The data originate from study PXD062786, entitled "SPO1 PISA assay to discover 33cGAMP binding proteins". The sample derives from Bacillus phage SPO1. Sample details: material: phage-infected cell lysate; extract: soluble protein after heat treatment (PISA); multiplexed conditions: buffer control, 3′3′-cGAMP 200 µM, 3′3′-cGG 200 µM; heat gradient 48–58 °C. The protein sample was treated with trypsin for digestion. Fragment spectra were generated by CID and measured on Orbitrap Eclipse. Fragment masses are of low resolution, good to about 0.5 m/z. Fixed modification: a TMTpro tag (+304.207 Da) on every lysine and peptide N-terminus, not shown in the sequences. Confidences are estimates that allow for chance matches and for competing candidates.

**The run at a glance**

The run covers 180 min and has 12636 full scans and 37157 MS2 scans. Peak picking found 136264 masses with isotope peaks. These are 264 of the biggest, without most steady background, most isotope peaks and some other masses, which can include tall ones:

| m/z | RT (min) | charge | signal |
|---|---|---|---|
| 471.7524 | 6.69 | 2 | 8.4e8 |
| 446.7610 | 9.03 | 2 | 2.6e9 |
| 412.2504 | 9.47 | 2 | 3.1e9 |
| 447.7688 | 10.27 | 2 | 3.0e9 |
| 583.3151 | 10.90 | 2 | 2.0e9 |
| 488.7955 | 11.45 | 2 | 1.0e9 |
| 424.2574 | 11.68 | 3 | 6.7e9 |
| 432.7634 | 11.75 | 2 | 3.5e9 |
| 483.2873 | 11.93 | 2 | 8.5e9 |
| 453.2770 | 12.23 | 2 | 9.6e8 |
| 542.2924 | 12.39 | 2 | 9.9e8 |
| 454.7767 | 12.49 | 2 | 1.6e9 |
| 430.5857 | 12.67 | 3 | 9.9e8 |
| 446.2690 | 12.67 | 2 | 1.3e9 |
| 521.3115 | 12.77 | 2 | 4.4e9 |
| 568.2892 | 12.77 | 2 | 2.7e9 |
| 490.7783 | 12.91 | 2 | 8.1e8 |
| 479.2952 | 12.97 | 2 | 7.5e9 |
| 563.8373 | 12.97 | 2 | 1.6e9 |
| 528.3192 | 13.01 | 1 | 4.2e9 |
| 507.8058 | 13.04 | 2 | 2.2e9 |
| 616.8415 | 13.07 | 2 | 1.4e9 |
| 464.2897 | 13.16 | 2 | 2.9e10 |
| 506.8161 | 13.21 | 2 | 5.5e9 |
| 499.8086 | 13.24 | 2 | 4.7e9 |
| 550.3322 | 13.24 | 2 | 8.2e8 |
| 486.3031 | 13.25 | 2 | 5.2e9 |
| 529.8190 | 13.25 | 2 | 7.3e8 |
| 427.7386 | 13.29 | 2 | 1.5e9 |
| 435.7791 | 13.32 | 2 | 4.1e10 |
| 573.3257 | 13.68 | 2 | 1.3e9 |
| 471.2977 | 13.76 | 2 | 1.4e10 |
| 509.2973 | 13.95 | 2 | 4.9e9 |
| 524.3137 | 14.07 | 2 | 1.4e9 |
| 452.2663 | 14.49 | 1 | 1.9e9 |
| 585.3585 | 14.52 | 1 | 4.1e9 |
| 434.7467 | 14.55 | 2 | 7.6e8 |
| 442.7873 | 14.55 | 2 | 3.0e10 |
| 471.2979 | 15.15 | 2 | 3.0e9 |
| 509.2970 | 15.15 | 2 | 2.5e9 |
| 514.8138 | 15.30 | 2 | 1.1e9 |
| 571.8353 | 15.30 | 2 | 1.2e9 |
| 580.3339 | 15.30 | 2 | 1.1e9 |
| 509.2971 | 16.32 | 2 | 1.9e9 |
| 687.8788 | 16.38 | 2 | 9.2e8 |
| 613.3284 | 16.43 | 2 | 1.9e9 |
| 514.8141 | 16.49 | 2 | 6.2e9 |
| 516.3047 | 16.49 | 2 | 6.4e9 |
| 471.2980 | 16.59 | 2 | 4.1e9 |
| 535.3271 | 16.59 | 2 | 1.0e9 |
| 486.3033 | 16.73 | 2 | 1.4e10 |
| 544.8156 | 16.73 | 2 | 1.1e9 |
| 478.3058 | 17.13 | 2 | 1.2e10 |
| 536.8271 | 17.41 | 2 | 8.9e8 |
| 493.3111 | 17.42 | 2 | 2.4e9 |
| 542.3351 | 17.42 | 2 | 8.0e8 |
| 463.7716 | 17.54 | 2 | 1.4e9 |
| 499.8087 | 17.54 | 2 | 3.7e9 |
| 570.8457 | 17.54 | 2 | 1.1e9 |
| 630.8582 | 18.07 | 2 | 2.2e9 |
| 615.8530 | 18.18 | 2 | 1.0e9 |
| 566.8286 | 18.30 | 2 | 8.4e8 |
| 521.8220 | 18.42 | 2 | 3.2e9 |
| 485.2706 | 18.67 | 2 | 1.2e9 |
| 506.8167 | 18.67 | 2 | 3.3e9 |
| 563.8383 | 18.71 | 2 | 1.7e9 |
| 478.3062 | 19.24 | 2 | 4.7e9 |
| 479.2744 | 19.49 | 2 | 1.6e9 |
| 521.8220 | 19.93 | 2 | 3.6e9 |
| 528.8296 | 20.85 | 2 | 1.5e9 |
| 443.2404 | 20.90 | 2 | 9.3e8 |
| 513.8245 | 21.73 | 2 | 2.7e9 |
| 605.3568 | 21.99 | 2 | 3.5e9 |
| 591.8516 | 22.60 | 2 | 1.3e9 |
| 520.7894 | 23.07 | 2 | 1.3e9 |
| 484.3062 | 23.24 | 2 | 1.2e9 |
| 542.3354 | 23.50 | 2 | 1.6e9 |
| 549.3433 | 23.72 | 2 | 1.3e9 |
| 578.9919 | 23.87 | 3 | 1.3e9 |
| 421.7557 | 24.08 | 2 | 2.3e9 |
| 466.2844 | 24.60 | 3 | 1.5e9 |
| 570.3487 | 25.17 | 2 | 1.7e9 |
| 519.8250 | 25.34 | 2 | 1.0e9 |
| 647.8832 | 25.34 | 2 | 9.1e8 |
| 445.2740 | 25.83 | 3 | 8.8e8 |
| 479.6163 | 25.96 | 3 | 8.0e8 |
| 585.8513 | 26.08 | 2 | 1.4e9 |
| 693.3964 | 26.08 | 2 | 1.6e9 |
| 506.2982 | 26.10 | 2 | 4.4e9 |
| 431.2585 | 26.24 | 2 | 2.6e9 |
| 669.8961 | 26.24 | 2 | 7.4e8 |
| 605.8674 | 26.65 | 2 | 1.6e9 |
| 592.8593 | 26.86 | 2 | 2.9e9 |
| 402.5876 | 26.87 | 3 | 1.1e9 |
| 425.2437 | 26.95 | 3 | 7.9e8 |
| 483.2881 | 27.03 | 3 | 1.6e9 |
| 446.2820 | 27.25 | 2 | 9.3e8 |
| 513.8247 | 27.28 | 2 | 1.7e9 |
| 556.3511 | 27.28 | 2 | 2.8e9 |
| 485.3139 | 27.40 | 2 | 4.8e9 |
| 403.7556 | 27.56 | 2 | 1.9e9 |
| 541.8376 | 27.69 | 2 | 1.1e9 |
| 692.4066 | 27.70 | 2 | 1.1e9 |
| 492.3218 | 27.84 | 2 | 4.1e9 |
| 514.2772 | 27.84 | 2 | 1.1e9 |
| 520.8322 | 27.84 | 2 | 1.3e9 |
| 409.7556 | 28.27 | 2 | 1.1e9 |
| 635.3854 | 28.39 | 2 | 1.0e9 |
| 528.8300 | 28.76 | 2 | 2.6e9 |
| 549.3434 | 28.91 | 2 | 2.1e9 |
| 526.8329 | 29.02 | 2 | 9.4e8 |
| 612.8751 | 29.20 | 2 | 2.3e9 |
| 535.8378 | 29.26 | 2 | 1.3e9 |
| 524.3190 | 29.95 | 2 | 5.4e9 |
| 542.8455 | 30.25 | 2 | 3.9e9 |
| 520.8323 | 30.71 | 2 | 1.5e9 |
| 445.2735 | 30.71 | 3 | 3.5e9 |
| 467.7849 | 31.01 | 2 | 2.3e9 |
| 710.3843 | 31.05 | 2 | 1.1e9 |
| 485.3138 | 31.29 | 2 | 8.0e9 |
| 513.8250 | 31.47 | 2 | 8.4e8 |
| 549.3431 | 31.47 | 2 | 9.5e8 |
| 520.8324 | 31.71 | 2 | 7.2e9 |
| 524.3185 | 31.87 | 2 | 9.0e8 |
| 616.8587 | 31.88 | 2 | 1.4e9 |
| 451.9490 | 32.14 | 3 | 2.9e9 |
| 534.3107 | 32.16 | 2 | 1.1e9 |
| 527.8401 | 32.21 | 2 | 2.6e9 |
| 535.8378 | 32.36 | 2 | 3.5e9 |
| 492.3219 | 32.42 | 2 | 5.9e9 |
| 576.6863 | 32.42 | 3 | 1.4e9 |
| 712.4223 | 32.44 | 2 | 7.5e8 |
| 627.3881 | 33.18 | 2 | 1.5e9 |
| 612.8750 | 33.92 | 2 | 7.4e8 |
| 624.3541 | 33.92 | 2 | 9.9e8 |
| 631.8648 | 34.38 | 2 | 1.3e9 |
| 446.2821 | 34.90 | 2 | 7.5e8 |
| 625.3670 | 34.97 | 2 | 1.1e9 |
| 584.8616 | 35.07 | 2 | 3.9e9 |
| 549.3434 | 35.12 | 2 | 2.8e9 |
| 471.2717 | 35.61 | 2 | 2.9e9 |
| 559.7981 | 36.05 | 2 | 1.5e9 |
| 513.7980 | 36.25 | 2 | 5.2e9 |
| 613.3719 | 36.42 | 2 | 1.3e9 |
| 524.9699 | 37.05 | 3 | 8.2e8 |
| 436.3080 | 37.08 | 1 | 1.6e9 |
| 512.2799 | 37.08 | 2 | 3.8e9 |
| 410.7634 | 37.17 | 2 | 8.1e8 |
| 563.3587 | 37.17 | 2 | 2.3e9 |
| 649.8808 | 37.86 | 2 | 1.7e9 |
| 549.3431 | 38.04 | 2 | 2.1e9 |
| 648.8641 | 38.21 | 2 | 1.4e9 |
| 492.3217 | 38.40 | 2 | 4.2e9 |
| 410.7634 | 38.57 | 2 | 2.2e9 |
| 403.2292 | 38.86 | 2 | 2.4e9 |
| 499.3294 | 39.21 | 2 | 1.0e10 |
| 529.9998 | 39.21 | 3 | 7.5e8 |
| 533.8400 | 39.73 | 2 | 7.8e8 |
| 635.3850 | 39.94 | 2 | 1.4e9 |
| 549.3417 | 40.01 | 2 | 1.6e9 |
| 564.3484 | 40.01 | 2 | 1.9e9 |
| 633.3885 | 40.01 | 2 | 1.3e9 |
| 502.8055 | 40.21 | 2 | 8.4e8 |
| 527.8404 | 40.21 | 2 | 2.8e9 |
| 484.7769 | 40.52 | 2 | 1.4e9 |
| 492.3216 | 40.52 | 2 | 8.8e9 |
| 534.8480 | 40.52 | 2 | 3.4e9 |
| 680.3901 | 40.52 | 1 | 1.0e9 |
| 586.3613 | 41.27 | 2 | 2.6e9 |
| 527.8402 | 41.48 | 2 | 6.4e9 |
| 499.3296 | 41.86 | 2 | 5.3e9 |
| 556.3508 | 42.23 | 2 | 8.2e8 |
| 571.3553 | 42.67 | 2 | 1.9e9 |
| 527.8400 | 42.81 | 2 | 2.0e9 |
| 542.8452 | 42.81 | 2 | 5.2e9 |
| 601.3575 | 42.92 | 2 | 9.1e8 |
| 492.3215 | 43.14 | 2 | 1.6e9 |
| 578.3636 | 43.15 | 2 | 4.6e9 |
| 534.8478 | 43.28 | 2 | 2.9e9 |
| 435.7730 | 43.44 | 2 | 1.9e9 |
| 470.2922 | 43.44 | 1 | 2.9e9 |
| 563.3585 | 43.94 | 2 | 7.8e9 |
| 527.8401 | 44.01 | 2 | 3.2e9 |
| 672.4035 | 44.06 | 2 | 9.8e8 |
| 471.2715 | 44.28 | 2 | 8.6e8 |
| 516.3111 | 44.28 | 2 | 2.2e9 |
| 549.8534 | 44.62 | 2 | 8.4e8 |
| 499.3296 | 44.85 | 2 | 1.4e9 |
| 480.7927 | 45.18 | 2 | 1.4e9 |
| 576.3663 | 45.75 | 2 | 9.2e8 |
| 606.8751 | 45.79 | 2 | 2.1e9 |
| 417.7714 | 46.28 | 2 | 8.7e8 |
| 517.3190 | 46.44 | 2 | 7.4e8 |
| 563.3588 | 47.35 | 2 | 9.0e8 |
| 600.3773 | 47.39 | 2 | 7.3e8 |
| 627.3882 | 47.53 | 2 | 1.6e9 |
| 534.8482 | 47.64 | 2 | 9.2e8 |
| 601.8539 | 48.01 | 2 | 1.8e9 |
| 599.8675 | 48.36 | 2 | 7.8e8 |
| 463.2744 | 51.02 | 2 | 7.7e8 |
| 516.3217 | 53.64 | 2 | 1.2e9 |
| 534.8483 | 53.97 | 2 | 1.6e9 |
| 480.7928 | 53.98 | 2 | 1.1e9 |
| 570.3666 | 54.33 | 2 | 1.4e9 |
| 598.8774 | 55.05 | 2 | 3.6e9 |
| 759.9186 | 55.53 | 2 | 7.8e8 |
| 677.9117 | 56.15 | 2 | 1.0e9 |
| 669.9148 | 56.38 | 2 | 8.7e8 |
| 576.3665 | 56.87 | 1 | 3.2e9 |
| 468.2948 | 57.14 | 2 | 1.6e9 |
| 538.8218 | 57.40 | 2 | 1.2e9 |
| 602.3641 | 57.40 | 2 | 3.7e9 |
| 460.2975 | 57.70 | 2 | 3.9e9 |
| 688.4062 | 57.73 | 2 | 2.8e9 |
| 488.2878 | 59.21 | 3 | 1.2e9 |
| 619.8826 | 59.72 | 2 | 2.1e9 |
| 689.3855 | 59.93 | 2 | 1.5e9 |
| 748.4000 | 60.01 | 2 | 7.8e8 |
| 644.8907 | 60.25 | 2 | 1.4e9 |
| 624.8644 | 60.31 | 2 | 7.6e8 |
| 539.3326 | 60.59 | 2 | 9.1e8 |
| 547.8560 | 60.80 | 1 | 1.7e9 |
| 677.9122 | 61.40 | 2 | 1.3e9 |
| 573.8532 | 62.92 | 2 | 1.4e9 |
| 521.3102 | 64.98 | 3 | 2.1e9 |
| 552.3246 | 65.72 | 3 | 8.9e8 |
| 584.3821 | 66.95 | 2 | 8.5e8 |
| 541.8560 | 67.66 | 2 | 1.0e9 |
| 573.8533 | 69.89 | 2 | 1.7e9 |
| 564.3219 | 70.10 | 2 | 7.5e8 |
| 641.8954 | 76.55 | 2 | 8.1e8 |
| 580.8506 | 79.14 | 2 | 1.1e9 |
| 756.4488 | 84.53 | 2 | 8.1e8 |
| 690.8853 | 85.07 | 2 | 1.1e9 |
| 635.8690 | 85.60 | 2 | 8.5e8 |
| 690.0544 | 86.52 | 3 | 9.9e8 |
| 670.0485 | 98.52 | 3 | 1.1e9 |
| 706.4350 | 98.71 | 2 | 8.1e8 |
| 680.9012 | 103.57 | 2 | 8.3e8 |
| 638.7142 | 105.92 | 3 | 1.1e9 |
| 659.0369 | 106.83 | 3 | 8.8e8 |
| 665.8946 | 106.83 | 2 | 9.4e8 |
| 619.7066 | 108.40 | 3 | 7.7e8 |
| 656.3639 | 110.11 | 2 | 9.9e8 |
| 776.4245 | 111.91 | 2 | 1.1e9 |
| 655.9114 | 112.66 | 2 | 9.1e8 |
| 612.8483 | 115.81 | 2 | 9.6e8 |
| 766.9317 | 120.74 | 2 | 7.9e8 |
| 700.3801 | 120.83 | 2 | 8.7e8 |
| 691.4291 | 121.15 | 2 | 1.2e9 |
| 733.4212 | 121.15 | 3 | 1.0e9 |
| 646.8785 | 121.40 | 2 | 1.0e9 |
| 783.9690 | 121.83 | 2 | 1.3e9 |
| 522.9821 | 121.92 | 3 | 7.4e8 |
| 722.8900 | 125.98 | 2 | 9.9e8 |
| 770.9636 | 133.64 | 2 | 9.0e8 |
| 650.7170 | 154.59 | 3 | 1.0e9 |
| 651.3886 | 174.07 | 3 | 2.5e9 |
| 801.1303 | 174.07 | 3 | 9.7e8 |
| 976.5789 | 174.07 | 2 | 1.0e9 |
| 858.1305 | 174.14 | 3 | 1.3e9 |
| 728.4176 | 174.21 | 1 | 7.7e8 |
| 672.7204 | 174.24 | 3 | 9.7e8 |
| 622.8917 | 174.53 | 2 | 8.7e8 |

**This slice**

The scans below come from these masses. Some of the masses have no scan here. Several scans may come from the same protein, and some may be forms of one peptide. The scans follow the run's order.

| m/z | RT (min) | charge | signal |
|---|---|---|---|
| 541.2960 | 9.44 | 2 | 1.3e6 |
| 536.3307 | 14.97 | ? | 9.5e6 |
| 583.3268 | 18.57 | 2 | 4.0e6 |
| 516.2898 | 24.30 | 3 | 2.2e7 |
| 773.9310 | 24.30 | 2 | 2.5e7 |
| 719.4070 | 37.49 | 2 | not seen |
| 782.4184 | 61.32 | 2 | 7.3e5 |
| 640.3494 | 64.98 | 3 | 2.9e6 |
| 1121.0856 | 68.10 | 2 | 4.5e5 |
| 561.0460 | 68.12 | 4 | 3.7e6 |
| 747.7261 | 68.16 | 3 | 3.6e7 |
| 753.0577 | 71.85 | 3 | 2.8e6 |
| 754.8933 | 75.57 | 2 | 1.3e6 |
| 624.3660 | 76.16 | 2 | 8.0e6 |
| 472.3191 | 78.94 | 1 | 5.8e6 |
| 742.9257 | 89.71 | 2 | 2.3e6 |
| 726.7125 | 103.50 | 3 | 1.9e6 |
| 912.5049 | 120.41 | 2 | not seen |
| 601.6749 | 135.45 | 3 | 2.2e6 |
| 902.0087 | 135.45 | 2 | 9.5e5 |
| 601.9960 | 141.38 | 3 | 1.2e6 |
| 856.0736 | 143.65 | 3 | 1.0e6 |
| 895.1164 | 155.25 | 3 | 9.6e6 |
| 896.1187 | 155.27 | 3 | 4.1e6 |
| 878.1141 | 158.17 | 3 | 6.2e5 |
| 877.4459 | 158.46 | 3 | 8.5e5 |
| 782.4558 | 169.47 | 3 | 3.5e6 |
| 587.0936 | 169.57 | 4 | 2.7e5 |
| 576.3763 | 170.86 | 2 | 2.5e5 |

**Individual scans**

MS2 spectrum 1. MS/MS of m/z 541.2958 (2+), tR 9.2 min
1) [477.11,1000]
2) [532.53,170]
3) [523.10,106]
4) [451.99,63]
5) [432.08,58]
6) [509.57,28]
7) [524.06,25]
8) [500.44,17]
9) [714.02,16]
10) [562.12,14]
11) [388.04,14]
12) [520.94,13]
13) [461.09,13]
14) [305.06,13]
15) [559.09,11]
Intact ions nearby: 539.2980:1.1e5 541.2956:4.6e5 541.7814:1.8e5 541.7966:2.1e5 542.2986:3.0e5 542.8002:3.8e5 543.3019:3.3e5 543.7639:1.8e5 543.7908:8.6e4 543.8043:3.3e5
Assignment: unassigned

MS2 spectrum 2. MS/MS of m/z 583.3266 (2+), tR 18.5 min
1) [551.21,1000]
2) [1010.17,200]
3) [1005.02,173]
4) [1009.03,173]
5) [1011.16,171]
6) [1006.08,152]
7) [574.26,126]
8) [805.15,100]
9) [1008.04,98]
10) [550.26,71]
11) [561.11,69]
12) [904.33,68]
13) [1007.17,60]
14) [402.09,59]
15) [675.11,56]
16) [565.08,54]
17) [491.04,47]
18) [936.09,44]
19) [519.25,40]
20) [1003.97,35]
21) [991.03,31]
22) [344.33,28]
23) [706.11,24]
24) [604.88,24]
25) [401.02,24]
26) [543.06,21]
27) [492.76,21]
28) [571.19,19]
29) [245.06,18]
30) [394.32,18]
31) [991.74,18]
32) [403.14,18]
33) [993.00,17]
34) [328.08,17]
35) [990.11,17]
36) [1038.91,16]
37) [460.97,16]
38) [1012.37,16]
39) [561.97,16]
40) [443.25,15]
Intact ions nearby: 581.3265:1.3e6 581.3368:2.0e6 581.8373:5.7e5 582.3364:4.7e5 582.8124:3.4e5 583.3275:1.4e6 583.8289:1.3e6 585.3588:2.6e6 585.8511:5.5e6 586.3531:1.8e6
Assignment: GENTVVSR (0.99)
Peak annotations: 561.11: y5 | 675.11: y6 +N | 491.04: b2 +GE | 706.11: b4 +NT | 805.15: b5 +V | 904.33: b6 +V | 543.06: y5-H2O | 574.26: prec-H2O²⁺ | 561.97: y5 isotope

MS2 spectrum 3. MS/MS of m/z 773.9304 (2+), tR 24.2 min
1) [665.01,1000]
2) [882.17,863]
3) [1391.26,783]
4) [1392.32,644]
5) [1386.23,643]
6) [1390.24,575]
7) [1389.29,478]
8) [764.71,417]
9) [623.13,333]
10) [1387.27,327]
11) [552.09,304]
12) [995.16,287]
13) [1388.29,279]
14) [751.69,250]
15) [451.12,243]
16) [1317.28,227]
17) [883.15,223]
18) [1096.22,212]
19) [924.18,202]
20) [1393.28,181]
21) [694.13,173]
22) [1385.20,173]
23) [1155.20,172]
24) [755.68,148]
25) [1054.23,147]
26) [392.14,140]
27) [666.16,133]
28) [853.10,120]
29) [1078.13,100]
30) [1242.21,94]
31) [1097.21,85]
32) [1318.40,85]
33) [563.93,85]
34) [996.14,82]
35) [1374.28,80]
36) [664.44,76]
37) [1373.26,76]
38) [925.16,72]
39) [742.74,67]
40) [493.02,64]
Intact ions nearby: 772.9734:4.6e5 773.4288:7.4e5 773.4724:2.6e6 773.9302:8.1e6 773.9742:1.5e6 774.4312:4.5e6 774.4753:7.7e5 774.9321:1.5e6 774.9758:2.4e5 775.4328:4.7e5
Assignment: STGDTSAATK (0.99)
Peak annotations: 451.12: y1 +K | 552.09: y2 +T | 623.13: y3 +A | 694.13: y4 +A | 882.17: y6 +TS | 1054.23: y8 +GD | 1155.20: y9 +T | 392.14: b1 +S | 493.02: b2 +T | 665.01: b4 +GD | 853.10: b6 +TS | 924.18: b7 +A | 995.16: b8 +A | 1096.22: b9 +T | 764.71: prec-H2O²⁺ | 666.16: b4 isotope | 883.15: y6 isotope | 925.16: b7 isotope | 996.14: b8 isotope | 1097.21: b9 isotope

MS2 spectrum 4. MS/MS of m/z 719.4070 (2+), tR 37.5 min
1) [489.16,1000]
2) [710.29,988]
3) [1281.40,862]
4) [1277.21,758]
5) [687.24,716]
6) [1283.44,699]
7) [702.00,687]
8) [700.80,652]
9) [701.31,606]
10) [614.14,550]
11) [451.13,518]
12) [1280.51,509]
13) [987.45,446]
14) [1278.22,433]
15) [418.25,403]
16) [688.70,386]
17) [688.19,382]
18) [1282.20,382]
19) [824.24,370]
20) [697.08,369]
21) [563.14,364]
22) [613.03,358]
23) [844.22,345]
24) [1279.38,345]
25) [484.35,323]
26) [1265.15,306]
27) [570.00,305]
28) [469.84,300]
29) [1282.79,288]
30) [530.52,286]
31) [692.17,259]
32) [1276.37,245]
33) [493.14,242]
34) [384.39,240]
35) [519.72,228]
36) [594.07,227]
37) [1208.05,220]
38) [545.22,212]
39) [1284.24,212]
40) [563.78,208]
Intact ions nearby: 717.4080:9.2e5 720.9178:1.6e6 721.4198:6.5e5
Assignment: TSTTEYK (0.45)
Peak annotations: 451.13: y1 +K | 614.14: y2 +Y | 844.22: y4 +TE | 493.14: b2 +TS | 594.07: b3 +T | 824.24: b5 +TE | 987.45: b6 +Y | 710.29: prec-H2O²⁺

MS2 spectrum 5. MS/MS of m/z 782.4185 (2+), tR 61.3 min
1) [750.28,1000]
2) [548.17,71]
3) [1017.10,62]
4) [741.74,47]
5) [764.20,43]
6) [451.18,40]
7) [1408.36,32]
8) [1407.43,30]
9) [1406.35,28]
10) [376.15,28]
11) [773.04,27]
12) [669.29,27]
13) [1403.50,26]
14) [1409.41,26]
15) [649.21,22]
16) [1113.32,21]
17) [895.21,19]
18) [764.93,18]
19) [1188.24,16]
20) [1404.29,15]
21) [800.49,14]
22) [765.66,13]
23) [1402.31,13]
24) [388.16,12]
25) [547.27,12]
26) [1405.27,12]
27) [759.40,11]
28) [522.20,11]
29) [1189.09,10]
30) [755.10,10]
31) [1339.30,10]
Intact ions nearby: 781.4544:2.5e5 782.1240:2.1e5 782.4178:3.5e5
Assignment: AM[Oxidation]NEEFAK (0.65)
Peak annotations: 451.18: y1 +K | 522.20: y2 +A | 669.29: y3 +F | 376.15: b1 +A | 1113.32: b7

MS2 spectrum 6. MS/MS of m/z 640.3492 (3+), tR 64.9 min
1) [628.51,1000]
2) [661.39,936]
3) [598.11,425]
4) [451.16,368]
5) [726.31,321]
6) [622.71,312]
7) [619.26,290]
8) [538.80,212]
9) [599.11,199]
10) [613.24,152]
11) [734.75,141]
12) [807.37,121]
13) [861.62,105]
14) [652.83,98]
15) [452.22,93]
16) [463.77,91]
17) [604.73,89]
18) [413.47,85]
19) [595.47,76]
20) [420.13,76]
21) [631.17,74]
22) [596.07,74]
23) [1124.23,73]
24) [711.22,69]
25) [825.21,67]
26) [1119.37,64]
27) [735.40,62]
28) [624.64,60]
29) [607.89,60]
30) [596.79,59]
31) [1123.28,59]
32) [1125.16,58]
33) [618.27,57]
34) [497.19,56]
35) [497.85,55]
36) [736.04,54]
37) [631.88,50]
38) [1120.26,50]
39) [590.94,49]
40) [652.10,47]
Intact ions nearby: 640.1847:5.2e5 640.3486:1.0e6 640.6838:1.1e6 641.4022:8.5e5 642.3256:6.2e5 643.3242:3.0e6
Assignment: GTVGESGTTNLM[Oxidation]K (0.99)
Peak annotations: 451.16: y1 +K | 598.11: y2 +M[Oxidation] | 711.22: y3 +L | 825.21: y4 +N | 413.47: y4²⁺ | 463.77: y5²⁺ +T | 619.26: b4 | 497.19: b8²⁺ | 604.73: b10²⁺ +TN | 661.39: b11²⁺ +L | 734.75: b12²⁺ +M[Oxidation] | 807.37: y4-H2O | 538.80: b9-H2O²⁺ | 652.83: b11-NH3²⁺ or b11-H2O²⁺ | 452.22: y1 isotope | 599.11: y2 isotope

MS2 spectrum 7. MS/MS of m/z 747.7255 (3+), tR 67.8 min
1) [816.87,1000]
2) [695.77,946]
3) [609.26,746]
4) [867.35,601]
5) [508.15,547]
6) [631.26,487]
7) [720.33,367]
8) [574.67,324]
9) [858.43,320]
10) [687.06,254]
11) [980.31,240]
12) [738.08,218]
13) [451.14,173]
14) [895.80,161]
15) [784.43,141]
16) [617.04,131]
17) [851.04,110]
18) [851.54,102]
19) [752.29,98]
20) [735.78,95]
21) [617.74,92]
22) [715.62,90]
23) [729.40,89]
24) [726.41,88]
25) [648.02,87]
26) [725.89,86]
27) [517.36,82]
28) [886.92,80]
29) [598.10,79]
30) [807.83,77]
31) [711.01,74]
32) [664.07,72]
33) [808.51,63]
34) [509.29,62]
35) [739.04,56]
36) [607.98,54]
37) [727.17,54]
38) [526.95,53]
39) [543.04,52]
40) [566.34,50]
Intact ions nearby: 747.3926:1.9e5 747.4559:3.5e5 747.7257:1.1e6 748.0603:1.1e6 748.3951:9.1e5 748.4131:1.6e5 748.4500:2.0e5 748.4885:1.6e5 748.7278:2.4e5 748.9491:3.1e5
Assignment: THTM[Oxidation]ENGGIELETGK (0.99)
Peak annotations: 451.14: y1 +K | 508.15: y2 +G | 609.26: y3 +T | 738.08: y4 +E | 851.54: y5 +L | 980.31: y6 +E | 725.89: y11²⁺ | 543.04: b2 +TH | 574.67: b8²⁺ | 631.26: b9²⁺ +I | 695.77: b10²⁺ +E | 752.29: b11²⁺ +L | 816.87: b12²⁺ +E | 867.35: b13²⁺ +T | 895.80: b14²⁺ +G | 807.83: b12-H2O²⁺ | 858.43: b13-H2O²⁺ | 886.92: b14-H2O²⁺ | 509.29: y2 isotope | 739.04: y4 isotope

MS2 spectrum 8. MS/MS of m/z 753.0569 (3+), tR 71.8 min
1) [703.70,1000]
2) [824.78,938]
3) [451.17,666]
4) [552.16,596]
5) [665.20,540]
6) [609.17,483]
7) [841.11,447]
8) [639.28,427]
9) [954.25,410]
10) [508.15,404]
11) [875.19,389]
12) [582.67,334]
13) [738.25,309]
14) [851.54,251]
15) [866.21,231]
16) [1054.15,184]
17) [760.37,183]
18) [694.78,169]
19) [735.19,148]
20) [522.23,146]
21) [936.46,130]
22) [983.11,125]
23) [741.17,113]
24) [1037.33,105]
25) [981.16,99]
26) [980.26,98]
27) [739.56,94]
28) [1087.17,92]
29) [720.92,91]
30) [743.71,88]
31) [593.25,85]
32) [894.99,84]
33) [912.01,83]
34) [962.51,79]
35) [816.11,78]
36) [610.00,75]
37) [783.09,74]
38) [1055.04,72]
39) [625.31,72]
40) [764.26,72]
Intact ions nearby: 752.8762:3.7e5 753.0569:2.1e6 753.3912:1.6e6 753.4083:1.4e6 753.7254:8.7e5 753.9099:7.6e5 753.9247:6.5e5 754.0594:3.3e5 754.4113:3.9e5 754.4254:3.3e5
Relative to scan 7, this peptide measures about 15.99 Da heavier. Recurring here: scan 7's y1, y2, y3, y4, y5 and y6. Shifted by that mass, divided by the ion's charge: that scan's b8²⁺ to 582.67, b9²⁺ to 639.28, b10²⁺ to 703.70, b11²⁺ to 760.37, b12²⁺ to 824.78.
Assignment: THTM[Dioxidation]ENGGIELETGK (0.80)
Peak annotations: 451.17: y1 +K | 508.15: y2 +G | 609.17: y3 +T | 738.25: y4 +E | 851.54: y5 +L | 980.26: y6 +E | 936.46: b5 | 582.67: b8²⁺ +NGG | 639.28: b9²⁺ +I | 703.70: b10²⁺ +E | 760.37: b11²⁺ +L | 824.78: b12²⁺ +E | 875.19: b13²⁺ +T | 962.51: y6-H2O | 694.78: b10-H2O²⁺ | 866.21: b13-H2O²⁺ | 894.99: b14-H2O²⁺ | 610.00: y3 isotope

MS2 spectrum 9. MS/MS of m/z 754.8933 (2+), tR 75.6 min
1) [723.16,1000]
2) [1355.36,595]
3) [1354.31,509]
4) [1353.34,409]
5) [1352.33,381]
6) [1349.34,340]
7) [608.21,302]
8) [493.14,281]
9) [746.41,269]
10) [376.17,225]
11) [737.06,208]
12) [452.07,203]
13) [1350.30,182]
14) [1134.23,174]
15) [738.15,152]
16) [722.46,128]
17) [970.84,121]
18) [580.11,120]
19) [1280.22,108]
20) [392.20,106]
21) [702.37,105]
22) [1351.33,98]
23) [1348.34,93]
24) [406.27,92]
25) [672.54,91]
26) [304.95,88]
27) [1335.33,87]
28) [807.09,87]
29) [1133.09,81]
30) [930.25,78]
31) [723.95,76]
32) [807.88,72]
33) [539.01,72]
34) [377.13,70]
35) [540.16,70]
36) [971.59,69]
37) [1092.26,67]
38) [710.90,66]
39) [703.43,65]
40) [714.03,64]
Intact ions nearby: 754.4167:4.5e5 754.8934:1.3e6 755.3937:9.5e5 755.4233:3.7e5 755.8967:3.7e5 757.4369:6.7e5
Assignment: AYYLNYQNR (0.60)
Peak annotations: 580.11: y4 | 807.09: y6 +LN | 376.17: b1 +A | 702.37: b3 +YY | 377.13: b1 isotope

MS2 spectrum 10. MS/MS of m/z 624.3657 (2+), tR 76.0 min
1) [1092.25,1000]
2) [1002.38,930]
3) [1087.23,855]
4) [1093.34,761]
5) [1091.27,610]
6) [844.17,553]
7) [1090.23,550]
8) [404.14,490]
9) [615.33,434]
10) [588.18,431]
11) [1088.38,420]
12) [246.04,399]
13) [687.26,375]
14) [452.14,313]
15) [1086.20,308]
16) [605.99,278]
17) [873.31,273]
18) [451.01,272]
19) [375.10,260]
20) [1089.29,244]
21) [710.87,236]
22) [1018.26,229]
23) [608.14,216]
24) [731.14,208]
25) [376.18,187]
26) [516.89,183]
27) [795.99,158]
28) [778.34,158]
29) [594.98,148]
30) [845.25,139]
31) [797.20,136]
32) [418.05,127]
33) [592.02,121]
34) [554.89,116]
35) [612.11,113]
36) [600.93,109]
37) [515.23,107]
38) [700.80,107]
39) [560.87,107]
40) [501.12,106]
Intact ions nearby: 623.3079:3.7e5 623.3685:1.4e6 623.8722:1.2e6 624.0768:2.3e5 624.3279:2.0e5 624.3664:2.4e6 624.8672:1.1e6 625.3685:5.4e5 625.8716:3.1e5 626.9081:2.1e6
Assignment: VLAVGEEAR (0.98)
Peak annotations: 246.04: y2 +AR | 375.10: y3 +E | 731.14: y7 | 844.17: y8 +L | 404.14: b1 +V | 588.18: b3 +LA | 687.26: b4 +V | 873.31: b6 +GE | 1002.38: b7 +E | 615.33: prec-H2O²⁺ | 845.25: y8 isotope

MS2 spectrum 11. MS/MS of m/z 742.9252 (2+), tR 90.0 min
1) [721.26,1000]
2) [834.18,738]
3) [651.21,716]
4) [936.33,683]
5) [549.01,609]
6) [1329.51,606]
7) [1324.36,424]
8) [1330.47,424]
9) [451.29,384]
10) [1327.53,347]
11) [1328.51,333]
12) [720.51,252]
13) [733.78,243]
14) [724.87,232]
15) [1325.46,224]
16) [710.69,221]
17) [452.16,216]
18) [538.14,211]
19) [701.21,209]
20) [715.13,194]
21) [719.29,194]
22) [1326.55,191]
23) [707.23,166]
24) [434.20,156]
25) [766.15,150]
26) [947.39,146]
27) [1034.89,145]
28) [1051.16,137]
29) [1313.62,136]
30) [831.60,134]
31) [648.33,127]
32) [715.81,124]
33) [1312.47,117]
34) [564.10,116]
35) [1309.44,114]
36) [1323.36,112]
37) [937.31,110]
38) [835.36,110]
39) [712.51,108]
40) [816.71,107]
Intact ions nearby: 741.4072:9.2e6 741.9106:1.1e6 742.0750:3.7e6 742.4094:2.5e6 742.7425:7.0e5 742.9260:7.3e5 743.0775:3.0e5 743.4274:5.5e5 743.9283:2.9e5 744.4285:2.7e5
Assignment: EDGTVDIK (0.90)
Peak annotations: 451.29: y1 +K | 564.10: y2 +I | 936.33: y6 | 434.20: b1 +E | 549.01: b2 +D | 707.23: b4 +GT | 733.78: prec-H2O²⁺ | 937.31: y6 isotope

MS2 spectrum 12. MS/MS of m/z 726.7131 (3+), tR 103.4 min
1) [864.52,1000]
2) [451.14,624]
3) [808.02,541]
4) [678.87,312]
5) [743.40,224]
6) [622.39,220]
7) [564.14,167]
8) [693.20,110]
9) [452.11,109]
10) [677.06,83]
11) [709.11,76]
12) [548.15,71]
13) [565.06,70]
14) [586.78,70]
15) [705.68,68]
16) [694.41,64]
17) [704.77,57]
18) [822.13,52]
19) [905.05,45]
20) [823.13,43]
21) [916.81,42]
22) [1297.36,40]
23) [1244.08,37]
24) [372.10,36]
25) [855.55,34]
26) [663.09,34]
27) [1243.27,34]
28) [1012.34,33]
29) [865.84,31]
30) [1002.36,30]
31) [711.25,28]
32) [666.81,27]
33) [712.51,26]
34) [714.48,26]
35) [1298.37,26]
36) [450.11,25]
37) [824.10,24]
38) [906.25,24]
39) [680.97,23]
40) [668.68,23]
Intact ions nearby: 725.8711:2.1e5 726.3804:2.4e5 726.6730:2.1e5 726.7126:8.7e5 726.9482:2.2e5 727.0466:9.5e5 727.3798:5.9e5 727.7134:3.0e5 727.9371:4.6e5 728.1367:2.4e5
Assignment: QM[Oxidation]ASM[Oxidation]TDAALEEIK (0.90)
Peak annotations: 451.14: y1 +K | 564.14: y2 +I | 693.20: y3 +E | 822.13: y4 +E | 586.78: b8²⁺ | 1243.27: b9 +A | 622.39: b9²⁺ | 678.87: b10²⁺ +L | 743.40: b11²⁺ +E | 808.02: b12²⁺ +E | 864.52: b13²⁺ +I | 452.11: y1 isotope | 565.06: y2 isotope

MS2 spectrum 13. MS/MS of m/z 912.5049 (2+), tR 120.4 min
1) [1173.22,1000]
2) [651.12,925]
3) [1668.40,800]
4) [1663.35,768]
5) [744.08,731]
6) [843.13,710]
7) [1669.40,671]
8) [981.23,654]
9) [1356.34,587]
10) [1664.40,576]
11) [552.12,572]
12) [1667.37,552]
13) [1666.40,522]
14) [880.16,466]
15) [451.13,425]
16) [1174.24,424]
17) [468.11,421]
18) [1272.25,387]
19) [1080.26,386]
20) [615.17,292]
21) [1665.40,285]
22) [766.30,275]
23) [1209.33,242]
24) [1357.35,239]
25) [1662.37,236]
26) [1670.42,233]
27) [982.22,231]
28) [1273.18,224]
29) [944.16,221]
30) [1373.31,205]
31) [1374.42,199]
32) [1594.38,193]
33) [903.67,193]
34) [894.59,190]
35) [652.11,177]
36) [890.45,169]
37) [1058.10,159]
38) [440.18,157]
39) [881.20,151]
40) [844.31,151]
Assignment: YFEVTNDVTK (0.99)
Peak annotations: 451.13: y1 +K | 552.12: y2 +T | 651.12: y3 +V | 766.30: y4 +D | 880.16: y5 +N | 981.23: y6 +T | 1080.26: y7 +V | 1209.33: y8 +E | 1356.34: y9 +F | 468.11: b1 +Y | 615.17: b2 +F | 744.08: b3 +E | 843.13: b4 +V | 944.16: b5 +T | 1058.10: b6 +N | 1173.22: b7 +D | 1272.25: b8 +V | 1373.31: b9 +T | 652.11: y3 isotope | 844.31: b4 isotope | 881.20: y5 isotope | 982.22: y6 isotope | 1174.24: b7 isotope | 1273.18: b8 isotope | 1357.35: y9 isotope | 1374.42: b9 isotope

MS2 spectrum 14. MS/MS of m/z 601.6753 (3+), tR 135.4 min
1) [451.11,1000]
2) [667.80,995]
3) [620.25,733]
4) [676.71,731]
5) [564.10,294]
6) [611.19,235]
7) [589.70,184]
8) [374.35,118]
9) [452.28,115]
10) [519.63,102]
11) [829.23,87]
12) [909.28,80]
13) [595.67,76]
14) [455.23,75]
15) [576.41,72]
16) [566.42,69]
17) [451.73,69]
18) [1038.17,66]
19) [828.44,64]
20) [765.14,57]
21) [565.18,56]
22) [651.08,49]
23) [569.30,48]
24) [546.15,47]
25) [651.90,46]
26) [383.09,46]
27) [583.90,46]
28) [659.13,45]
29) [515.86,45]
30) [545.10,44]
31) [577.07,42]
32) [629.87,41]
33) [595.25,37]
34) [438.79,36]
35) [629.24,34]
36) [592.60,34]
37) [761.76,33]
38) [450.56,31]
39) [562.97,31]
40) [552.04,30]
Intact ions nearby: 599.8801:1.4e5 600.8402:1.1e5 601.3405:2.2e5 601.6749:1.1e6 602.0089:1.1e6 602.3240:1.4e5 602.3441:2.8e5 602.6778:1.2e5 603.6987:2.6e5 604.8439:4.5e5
Assignment: QLTDFENSLK (0.99)
Peak annotations: 451.11: y1 +K | 564.10: y2 +L | 765.14: y4 +NS | 383.09: y4²⁺ | 546.15: b2 +QL | 909.28: b5 +TDF | 455.23: b5²⁺ | 519.63: b6²⁺ +E | 620.25: b8²⁺ +NS | 676.71: b9²⁺ +L | 611.19: b8-H2O²⁺ | 667.80: b9-H2O²⁺ | 565.18: y2 isotope

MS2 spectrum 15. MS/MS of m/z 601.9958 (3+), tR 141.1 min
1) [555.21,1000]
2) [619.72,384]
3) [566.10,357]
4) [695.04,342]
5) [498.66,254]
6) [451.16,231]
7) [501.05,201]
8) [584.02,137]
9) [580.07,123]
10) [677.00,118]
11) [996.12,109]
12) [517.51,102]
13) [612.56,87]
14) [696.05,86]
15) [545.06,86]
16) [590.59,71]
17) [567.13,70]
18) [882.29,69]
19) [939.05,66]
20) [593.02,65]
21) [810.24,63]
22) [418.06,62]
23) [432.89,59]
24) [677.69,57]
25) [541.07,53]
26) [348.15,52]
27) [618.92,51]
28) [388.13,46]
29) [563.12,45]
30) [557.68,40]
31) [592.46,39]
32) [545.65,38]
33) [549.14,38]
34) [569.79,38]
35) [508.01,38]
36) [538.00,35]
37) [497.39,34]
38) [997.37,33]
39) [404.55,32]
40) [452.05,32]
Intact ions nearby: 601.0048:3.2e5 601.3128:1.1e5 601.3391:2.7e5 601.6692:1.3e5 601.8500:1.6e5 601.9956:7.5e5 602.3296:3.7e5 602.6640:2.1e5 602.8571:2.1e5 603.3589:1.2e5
Assignment: YGWVEGIEDK (0.99)
Peak annotations: 451.16: y1 +K | 566.10: y2 +D | 695.04: y3 +E | 404.55: y4²⁺ +I | 810.24: b4 | 996.12: b6 +EG | 498.66: b6²⁺ | 555.21: b7²⁺ +I | 619.72: b8²⁺ +E | 549.14: y2-NH3 | 677.00: b9²⁺ or y3-H2O | 452.05: y1 isotope | 567.13: y2 isotope | 696.05: y3 isotope

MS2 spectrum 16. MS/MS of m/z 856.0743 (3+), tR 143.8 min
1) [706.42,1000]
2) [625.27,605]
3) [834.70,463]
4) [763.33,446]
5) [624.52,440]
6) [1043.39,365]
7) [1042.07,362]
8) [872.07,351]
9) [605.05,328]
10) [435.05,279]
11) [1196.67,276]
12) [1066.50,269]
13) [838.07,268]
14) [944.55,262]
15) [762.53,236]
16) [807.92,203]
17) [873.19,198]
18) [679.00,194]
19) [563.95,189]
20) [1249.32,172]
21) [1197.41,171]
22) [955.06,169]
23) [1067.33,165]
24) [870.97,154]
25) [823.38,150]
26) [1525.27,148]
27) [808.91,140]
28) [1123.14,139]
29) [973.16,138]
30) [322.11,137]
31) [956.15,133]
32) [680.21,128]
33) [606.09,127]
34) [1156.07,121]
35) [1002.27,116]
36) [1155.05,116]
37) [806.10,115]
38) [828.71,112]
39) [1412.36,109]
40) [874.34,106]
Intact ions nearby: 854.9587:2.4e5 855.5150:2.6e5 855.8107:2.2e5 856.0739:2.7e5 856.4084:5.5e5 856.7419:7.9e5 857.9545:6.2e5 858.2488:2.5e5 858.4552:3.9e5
Assignment: QGDPGITQFYLSM[Oxidation]EDELM[Oxidation]R (0.99)
Peak annotations: 435.05: y3 +LM[Oxidation]R | 563.95: y4 +E | 679.00: y5 +D | 807.92: y6 +E | 955.06: y7 +M[Oxidation] | 1042.07: y8 +S | 605.05: b3 +QGD | 872.07: b6 +PGI | 973.16: b7 +T | 625.27: b9²⁺ +QF | 706.42: b10²⁺ +Y | 763.33: b11²⁺ +L | 806.10: b12²⁺ +S | 944.55: b14²⁺ +M[Oxidation]E | 1002.27: b15²⁺ +D | 1066.50: b16²⁺ +E | 1123.14: b17²⁺ +L | 1196.67: b18²⁺ +M[Oxidation] | 606.09: b3 isotope | 873.19: b6 isotope

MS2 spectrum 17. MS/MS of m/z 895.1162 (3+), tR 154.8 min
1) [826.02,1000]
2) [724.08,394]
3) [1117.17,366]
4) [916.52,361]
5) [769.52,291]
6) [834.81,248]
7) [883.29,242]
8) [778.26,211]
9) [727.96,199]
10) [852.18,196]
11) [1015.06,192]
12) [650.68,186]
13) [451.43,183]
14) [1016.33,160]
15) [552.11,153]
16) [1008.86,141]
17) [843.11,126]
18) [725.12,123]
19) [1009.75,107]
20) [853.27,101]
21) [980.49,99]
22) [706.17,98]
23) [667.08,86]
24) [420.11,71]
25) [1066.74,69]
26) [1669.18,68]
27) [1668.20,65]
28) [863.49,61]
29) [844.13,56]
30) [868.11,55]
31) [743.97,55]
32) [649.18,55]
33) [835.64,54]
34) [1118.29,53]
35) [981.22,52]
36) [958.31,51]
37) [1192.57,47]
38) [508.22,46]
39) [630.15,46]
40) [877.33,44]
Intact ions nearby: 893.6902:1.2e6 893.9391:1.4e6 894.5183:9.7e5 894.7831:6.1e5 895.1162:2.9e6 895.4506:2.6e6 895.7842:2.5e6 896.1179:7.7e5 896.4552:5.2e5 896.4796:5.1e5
Assignment: DPLNVDSM[Oxidation]DFTLYQGDTK (0.99)
Peak annotations: 552.11: y2 +TK | 667.08: y3 +D | 724.08: y4 +G | 852.18: y5 +Q | 1015.06: y6 +Y | 508.22: y6²⁺ | 863.49: y12²⁺ | 420.11: b1 +D | 630.15: b3 +PL | 743.97: b4 +N | 843.11: b5 +V | 958.31: b6 +D | 727.96: b10²⁺ | 778.26: b11²⁺ +T | 834.81: b12²⁺ +L | 916.52: b13²⁺ +Y | 980.49: b14²⁺ +Q | 1008.86: b15²⁺ +G | 1066.74: b16²⁺ +D | 1117.17: b17²⁺ +T | 649.18: y3-H2O | 706.17: y4-H2O | 769.52: b11-H2O²⁺ or b11-NH3²⁺ | 826.02: b12-H2O²⁺ or b5-NH3 | 725.12: y4 isotope | 844.13: b5 isotope | 853.27: y5 isotope

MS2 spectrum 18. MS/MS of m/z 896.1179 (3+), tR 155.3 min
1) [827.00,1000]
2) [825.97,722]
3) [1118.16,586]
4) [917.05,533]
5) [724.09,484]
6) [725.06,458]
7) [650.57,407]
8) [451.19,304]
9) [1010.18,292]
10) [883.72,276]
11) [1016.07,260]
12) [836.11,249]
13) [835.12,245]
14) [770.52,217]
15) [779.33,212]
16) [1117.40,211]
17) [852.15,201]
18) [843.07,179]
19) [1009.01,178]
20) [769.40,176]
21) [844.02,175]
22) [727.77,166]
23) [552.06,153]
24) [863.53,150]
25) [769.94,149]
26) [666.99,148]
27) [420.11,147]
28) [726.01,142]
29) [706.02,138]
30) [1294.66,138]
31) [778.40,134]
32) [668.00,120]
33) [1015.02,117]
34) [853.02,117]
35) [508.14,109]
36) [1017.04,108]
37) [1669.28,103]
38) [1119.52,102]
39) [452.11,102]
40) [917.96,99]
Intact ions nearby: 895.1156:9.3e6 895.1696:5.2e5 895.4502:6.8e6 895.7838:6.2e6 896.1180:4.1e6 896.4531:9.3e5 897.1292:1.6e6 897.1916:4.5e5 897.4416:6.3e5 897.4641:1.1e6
Assignment: DPLNVDSM[Oxidation]DFTLYQGDTK isolated at M+3 (0.95)
Peak annotations: 451.19: y1 +K | 552.06: y2 +T | 666.99: y3 +D | 724.09: y4 +G | 852.15: y5 +Q | 508.14: y6²⁺ +Y | 863.53: y12²⁺ | 420.11: b1 +D | 843.07: b5 | 727.77: b10²⁺ | 778.40: b11²⁺ +T | 1009.01: b15²⁺ | 1117.40: b17²⁺ +DT | 706.02: y4-H2O | 825.97: b12-H2O²⁺ | 835.12: y5-NH3 or b12²⁺ | 452.11: y1 isotope | 853.02: y5 isotope

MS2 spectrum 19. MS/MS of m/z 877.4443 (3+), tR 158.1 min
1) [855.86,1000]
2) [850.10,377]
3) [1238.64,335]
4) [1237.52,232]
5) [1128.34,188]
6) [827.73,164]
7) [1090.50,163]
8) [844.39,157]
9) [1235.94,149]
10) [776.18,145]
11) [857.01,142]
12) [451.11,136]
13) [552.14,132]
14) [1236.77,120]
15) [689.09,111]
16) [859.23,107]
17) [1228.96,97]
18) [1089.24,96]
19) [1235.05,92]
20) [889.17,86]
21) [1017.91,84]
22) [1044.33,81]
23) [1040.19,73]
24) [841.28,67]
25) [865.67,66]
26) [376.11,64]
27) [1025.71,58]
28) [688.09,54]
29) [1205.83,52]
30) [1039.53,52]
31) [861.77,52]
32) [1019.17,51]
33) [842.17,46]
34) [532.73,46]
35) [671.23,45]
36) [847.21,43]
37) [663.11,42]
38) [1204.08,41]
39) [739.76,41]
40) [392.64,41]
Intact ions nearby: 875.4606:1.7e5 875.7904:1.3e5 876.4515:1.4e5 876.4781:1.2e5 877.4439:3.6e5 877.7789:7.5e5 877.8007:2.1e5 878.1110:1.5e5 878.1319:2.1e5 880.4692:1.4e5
Assignment: DENLIEAFTNDM[Oxidation]DIHTK (0.99)
Peak annotations: 451.11: y1 +K | 552.14: y2 +T | 689.09: y3 +H | 663.11: b3 +DEN | 776.18: b4 +L | 889.17: b5 +I | 1089.24: b7 +EA | 1090.50: b16²⁺ | 671.23: y3-H2O

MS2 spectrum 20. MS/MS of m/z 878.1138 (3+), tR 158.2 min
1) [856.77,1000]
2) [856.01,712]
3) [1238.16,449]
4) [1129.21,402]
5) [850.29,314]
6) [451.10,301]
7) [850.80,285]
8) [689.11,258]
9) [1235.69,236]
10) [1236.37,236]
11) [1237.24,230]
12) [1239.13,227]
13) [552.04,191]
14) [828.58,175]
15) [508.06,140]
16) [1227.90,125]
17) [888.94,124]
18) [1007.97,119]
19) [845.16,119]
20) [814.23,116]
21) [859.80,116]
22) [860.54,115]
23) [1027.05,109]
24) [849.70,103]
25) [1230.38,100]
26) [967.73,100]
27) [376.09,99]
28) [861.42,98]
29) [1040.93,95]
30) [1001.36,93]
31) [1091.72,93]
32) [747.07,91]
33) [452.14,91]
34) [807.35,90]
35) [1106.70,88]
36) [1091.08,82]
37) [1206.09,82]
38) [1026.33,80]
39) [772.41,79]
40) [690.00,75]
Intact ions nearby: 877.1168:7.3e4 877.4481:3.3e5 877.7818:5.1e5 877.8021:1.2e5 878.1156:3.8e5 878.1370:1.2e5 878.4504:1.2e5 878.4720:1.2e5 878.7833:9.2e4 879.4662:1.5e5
Assignment: DENLIEAFTNDM[Oxidation]DIHTK isolated at M+2 (0.35)
Peak annotations: 451.10: y1 +K | 552.04: y2 +T | 689.11: y3 +H | 1236.37: b8 | 1001.36: b6-NH3 | 452.14: y1 isotope | 690.00: y3 isotope | 1237.24: b8 isotope

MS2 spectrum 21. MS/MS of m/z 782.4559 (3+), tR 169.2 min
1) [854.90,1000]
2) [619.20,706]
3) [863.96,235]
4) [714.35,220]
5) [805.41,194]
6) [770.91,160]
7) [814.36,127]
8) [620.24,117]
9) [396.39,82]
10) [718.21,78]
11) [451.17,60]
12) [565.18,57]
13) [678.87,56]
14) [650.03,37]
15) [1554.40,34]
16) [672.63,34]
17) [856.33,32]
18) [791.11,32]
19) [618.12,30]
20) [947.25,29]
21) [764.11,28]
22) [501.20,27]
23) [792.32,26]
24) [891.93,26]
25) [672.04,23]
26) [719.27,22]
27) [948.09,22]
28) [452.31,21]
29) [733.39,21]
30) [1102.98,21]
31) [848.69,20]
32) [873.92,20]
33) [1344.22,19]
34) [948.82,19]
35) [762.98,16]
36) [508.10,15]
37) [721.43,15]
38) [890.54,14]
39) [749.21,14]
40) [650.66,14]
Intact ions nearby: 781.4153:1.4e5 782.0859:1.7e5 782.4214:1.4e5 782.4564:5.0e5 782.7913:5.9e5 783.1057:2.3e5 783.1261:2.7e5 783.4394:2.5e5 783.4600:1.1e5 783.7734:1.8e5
Assignment: VPQEEALDIGAISVPAK (0.90)
Peak annotations: 451.17: y1 +K | 619.20: y3 +PA | 718.21: y4 +V | 805.41: y5 +S | 501.20: b2 +VP | 678.87: b10²⁺ | 714.35: b11²⁺ +A | 770.91: b12²⁺ +I | 814.36: b13²⁺ +S | 863.96: b14²⁺ +V | 854.90: b14-H2O²⁺ | 452.31: y1 isotope | 620.24: y3 isotope | 719.27: y4 isotope

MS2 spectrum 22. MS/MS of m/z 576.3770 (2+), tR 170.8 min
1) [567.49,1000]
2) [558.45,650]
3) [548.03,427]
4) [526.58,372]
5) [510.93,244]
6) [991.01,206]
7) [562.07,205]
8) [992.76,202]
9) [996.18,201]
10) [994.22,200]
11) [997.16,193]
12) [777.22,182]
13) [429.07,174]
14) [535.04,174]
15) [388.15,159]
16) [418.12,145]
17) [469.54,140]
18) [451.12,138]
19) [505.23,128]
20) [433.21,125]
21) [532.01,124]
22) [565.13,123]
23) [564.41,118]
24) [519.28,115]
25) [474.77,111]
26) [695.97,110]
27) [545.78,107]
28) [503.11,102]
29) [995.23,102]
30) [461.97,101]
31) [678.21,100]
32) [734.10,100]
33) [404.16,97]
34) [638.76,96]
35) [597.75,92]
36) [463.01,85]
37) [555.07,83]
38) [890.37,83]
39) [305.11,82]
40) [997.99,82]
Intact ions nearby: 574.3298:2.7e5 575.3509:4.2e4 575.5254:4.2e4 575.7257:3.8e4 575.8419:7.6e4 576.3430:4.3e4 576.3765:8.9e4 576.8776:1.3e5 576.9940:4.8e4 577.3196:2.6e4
Assignment: LFIVLSR (0.95)
Peak annotations: 734.10: y6 | 418.12: b1 +L | 565.13: b2 +F | 678.21: b3 +I | 777.22: b4 +V | 890.37: b5 +L | 567.49: prec-H2O²⁺

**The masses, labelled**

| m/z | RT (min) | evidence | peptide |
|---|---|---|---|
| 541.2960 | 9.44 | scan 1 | unlabelled |
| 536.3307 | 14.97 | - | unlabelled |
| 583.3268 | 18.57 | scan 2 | GENTVVSR |
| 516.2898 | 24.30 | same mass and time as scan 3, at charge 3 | STGDTSAATK |
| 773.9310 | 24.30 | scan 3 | STGDTSAATK |
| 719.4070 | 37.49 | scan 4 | TSTTEYK (only a guess) |
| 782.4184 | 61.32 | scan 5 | AM[Oxidation]NEEFAK (uncertain) |
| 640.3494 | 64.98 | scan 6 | GTVGESGTTNLM[Oxidation]K |
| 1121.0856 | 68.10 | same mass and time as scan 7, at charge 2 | THTM[Oxidation]ENGGIELETGK |
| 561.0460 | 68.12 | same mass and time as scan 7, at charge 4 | THTM[Oxidation]ENGGIELETGK |
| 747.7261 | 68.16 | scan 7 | THTM[Oxidation]ENGGIELETGK |
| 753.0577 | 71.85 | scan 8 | THTM[Dioxidation]ENGGIELETGK (uncertain) |
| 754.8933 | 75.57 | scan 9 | AYYLNYQNR (uncertain) |
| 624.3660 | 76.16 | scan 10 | VLAVGEEAR |
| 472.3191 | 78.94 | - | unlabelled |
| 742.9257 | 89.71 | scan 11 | EDGTVDIK |
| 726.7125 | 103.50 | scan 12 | QM[Oxidation]ASM[Oxidation]TDAALEEIK |
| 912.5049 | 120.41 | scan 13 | YFEVTNDVTK |
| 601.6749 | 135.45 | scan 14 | QLTDFENSLK |
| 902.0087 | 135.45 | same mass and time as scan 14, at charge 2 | QLTDFENSLK |
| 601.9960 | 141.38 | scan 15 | YGWVEGIEDK |
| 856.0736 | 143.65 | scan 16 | QGDPGITQFYLSM[Oxidation]EDELM[Oxidation]R |
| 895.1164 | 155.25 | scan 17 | DPLNVDSM[Oxidation]DFTLYQGDTK |
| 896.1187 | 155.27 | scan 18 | DPLNVDSM[Oxidation]DFTLYQGDTK isolated at M+3 |
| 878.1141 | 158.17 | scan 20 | DENLIEAFTNDM[Oxidation]DIHTK isolated at M+2 (only a guess) |
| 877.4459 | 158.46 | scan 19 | DENLIEAFTNDM[Oxidation]DIHTK |
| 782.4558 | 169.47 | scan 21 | VPQEEALDIGAISVPAK |
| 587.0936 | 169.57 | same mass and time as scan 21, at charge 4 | VPQEEALDIGAISVPAK |
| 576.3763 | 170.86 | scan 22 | LFIVLSR |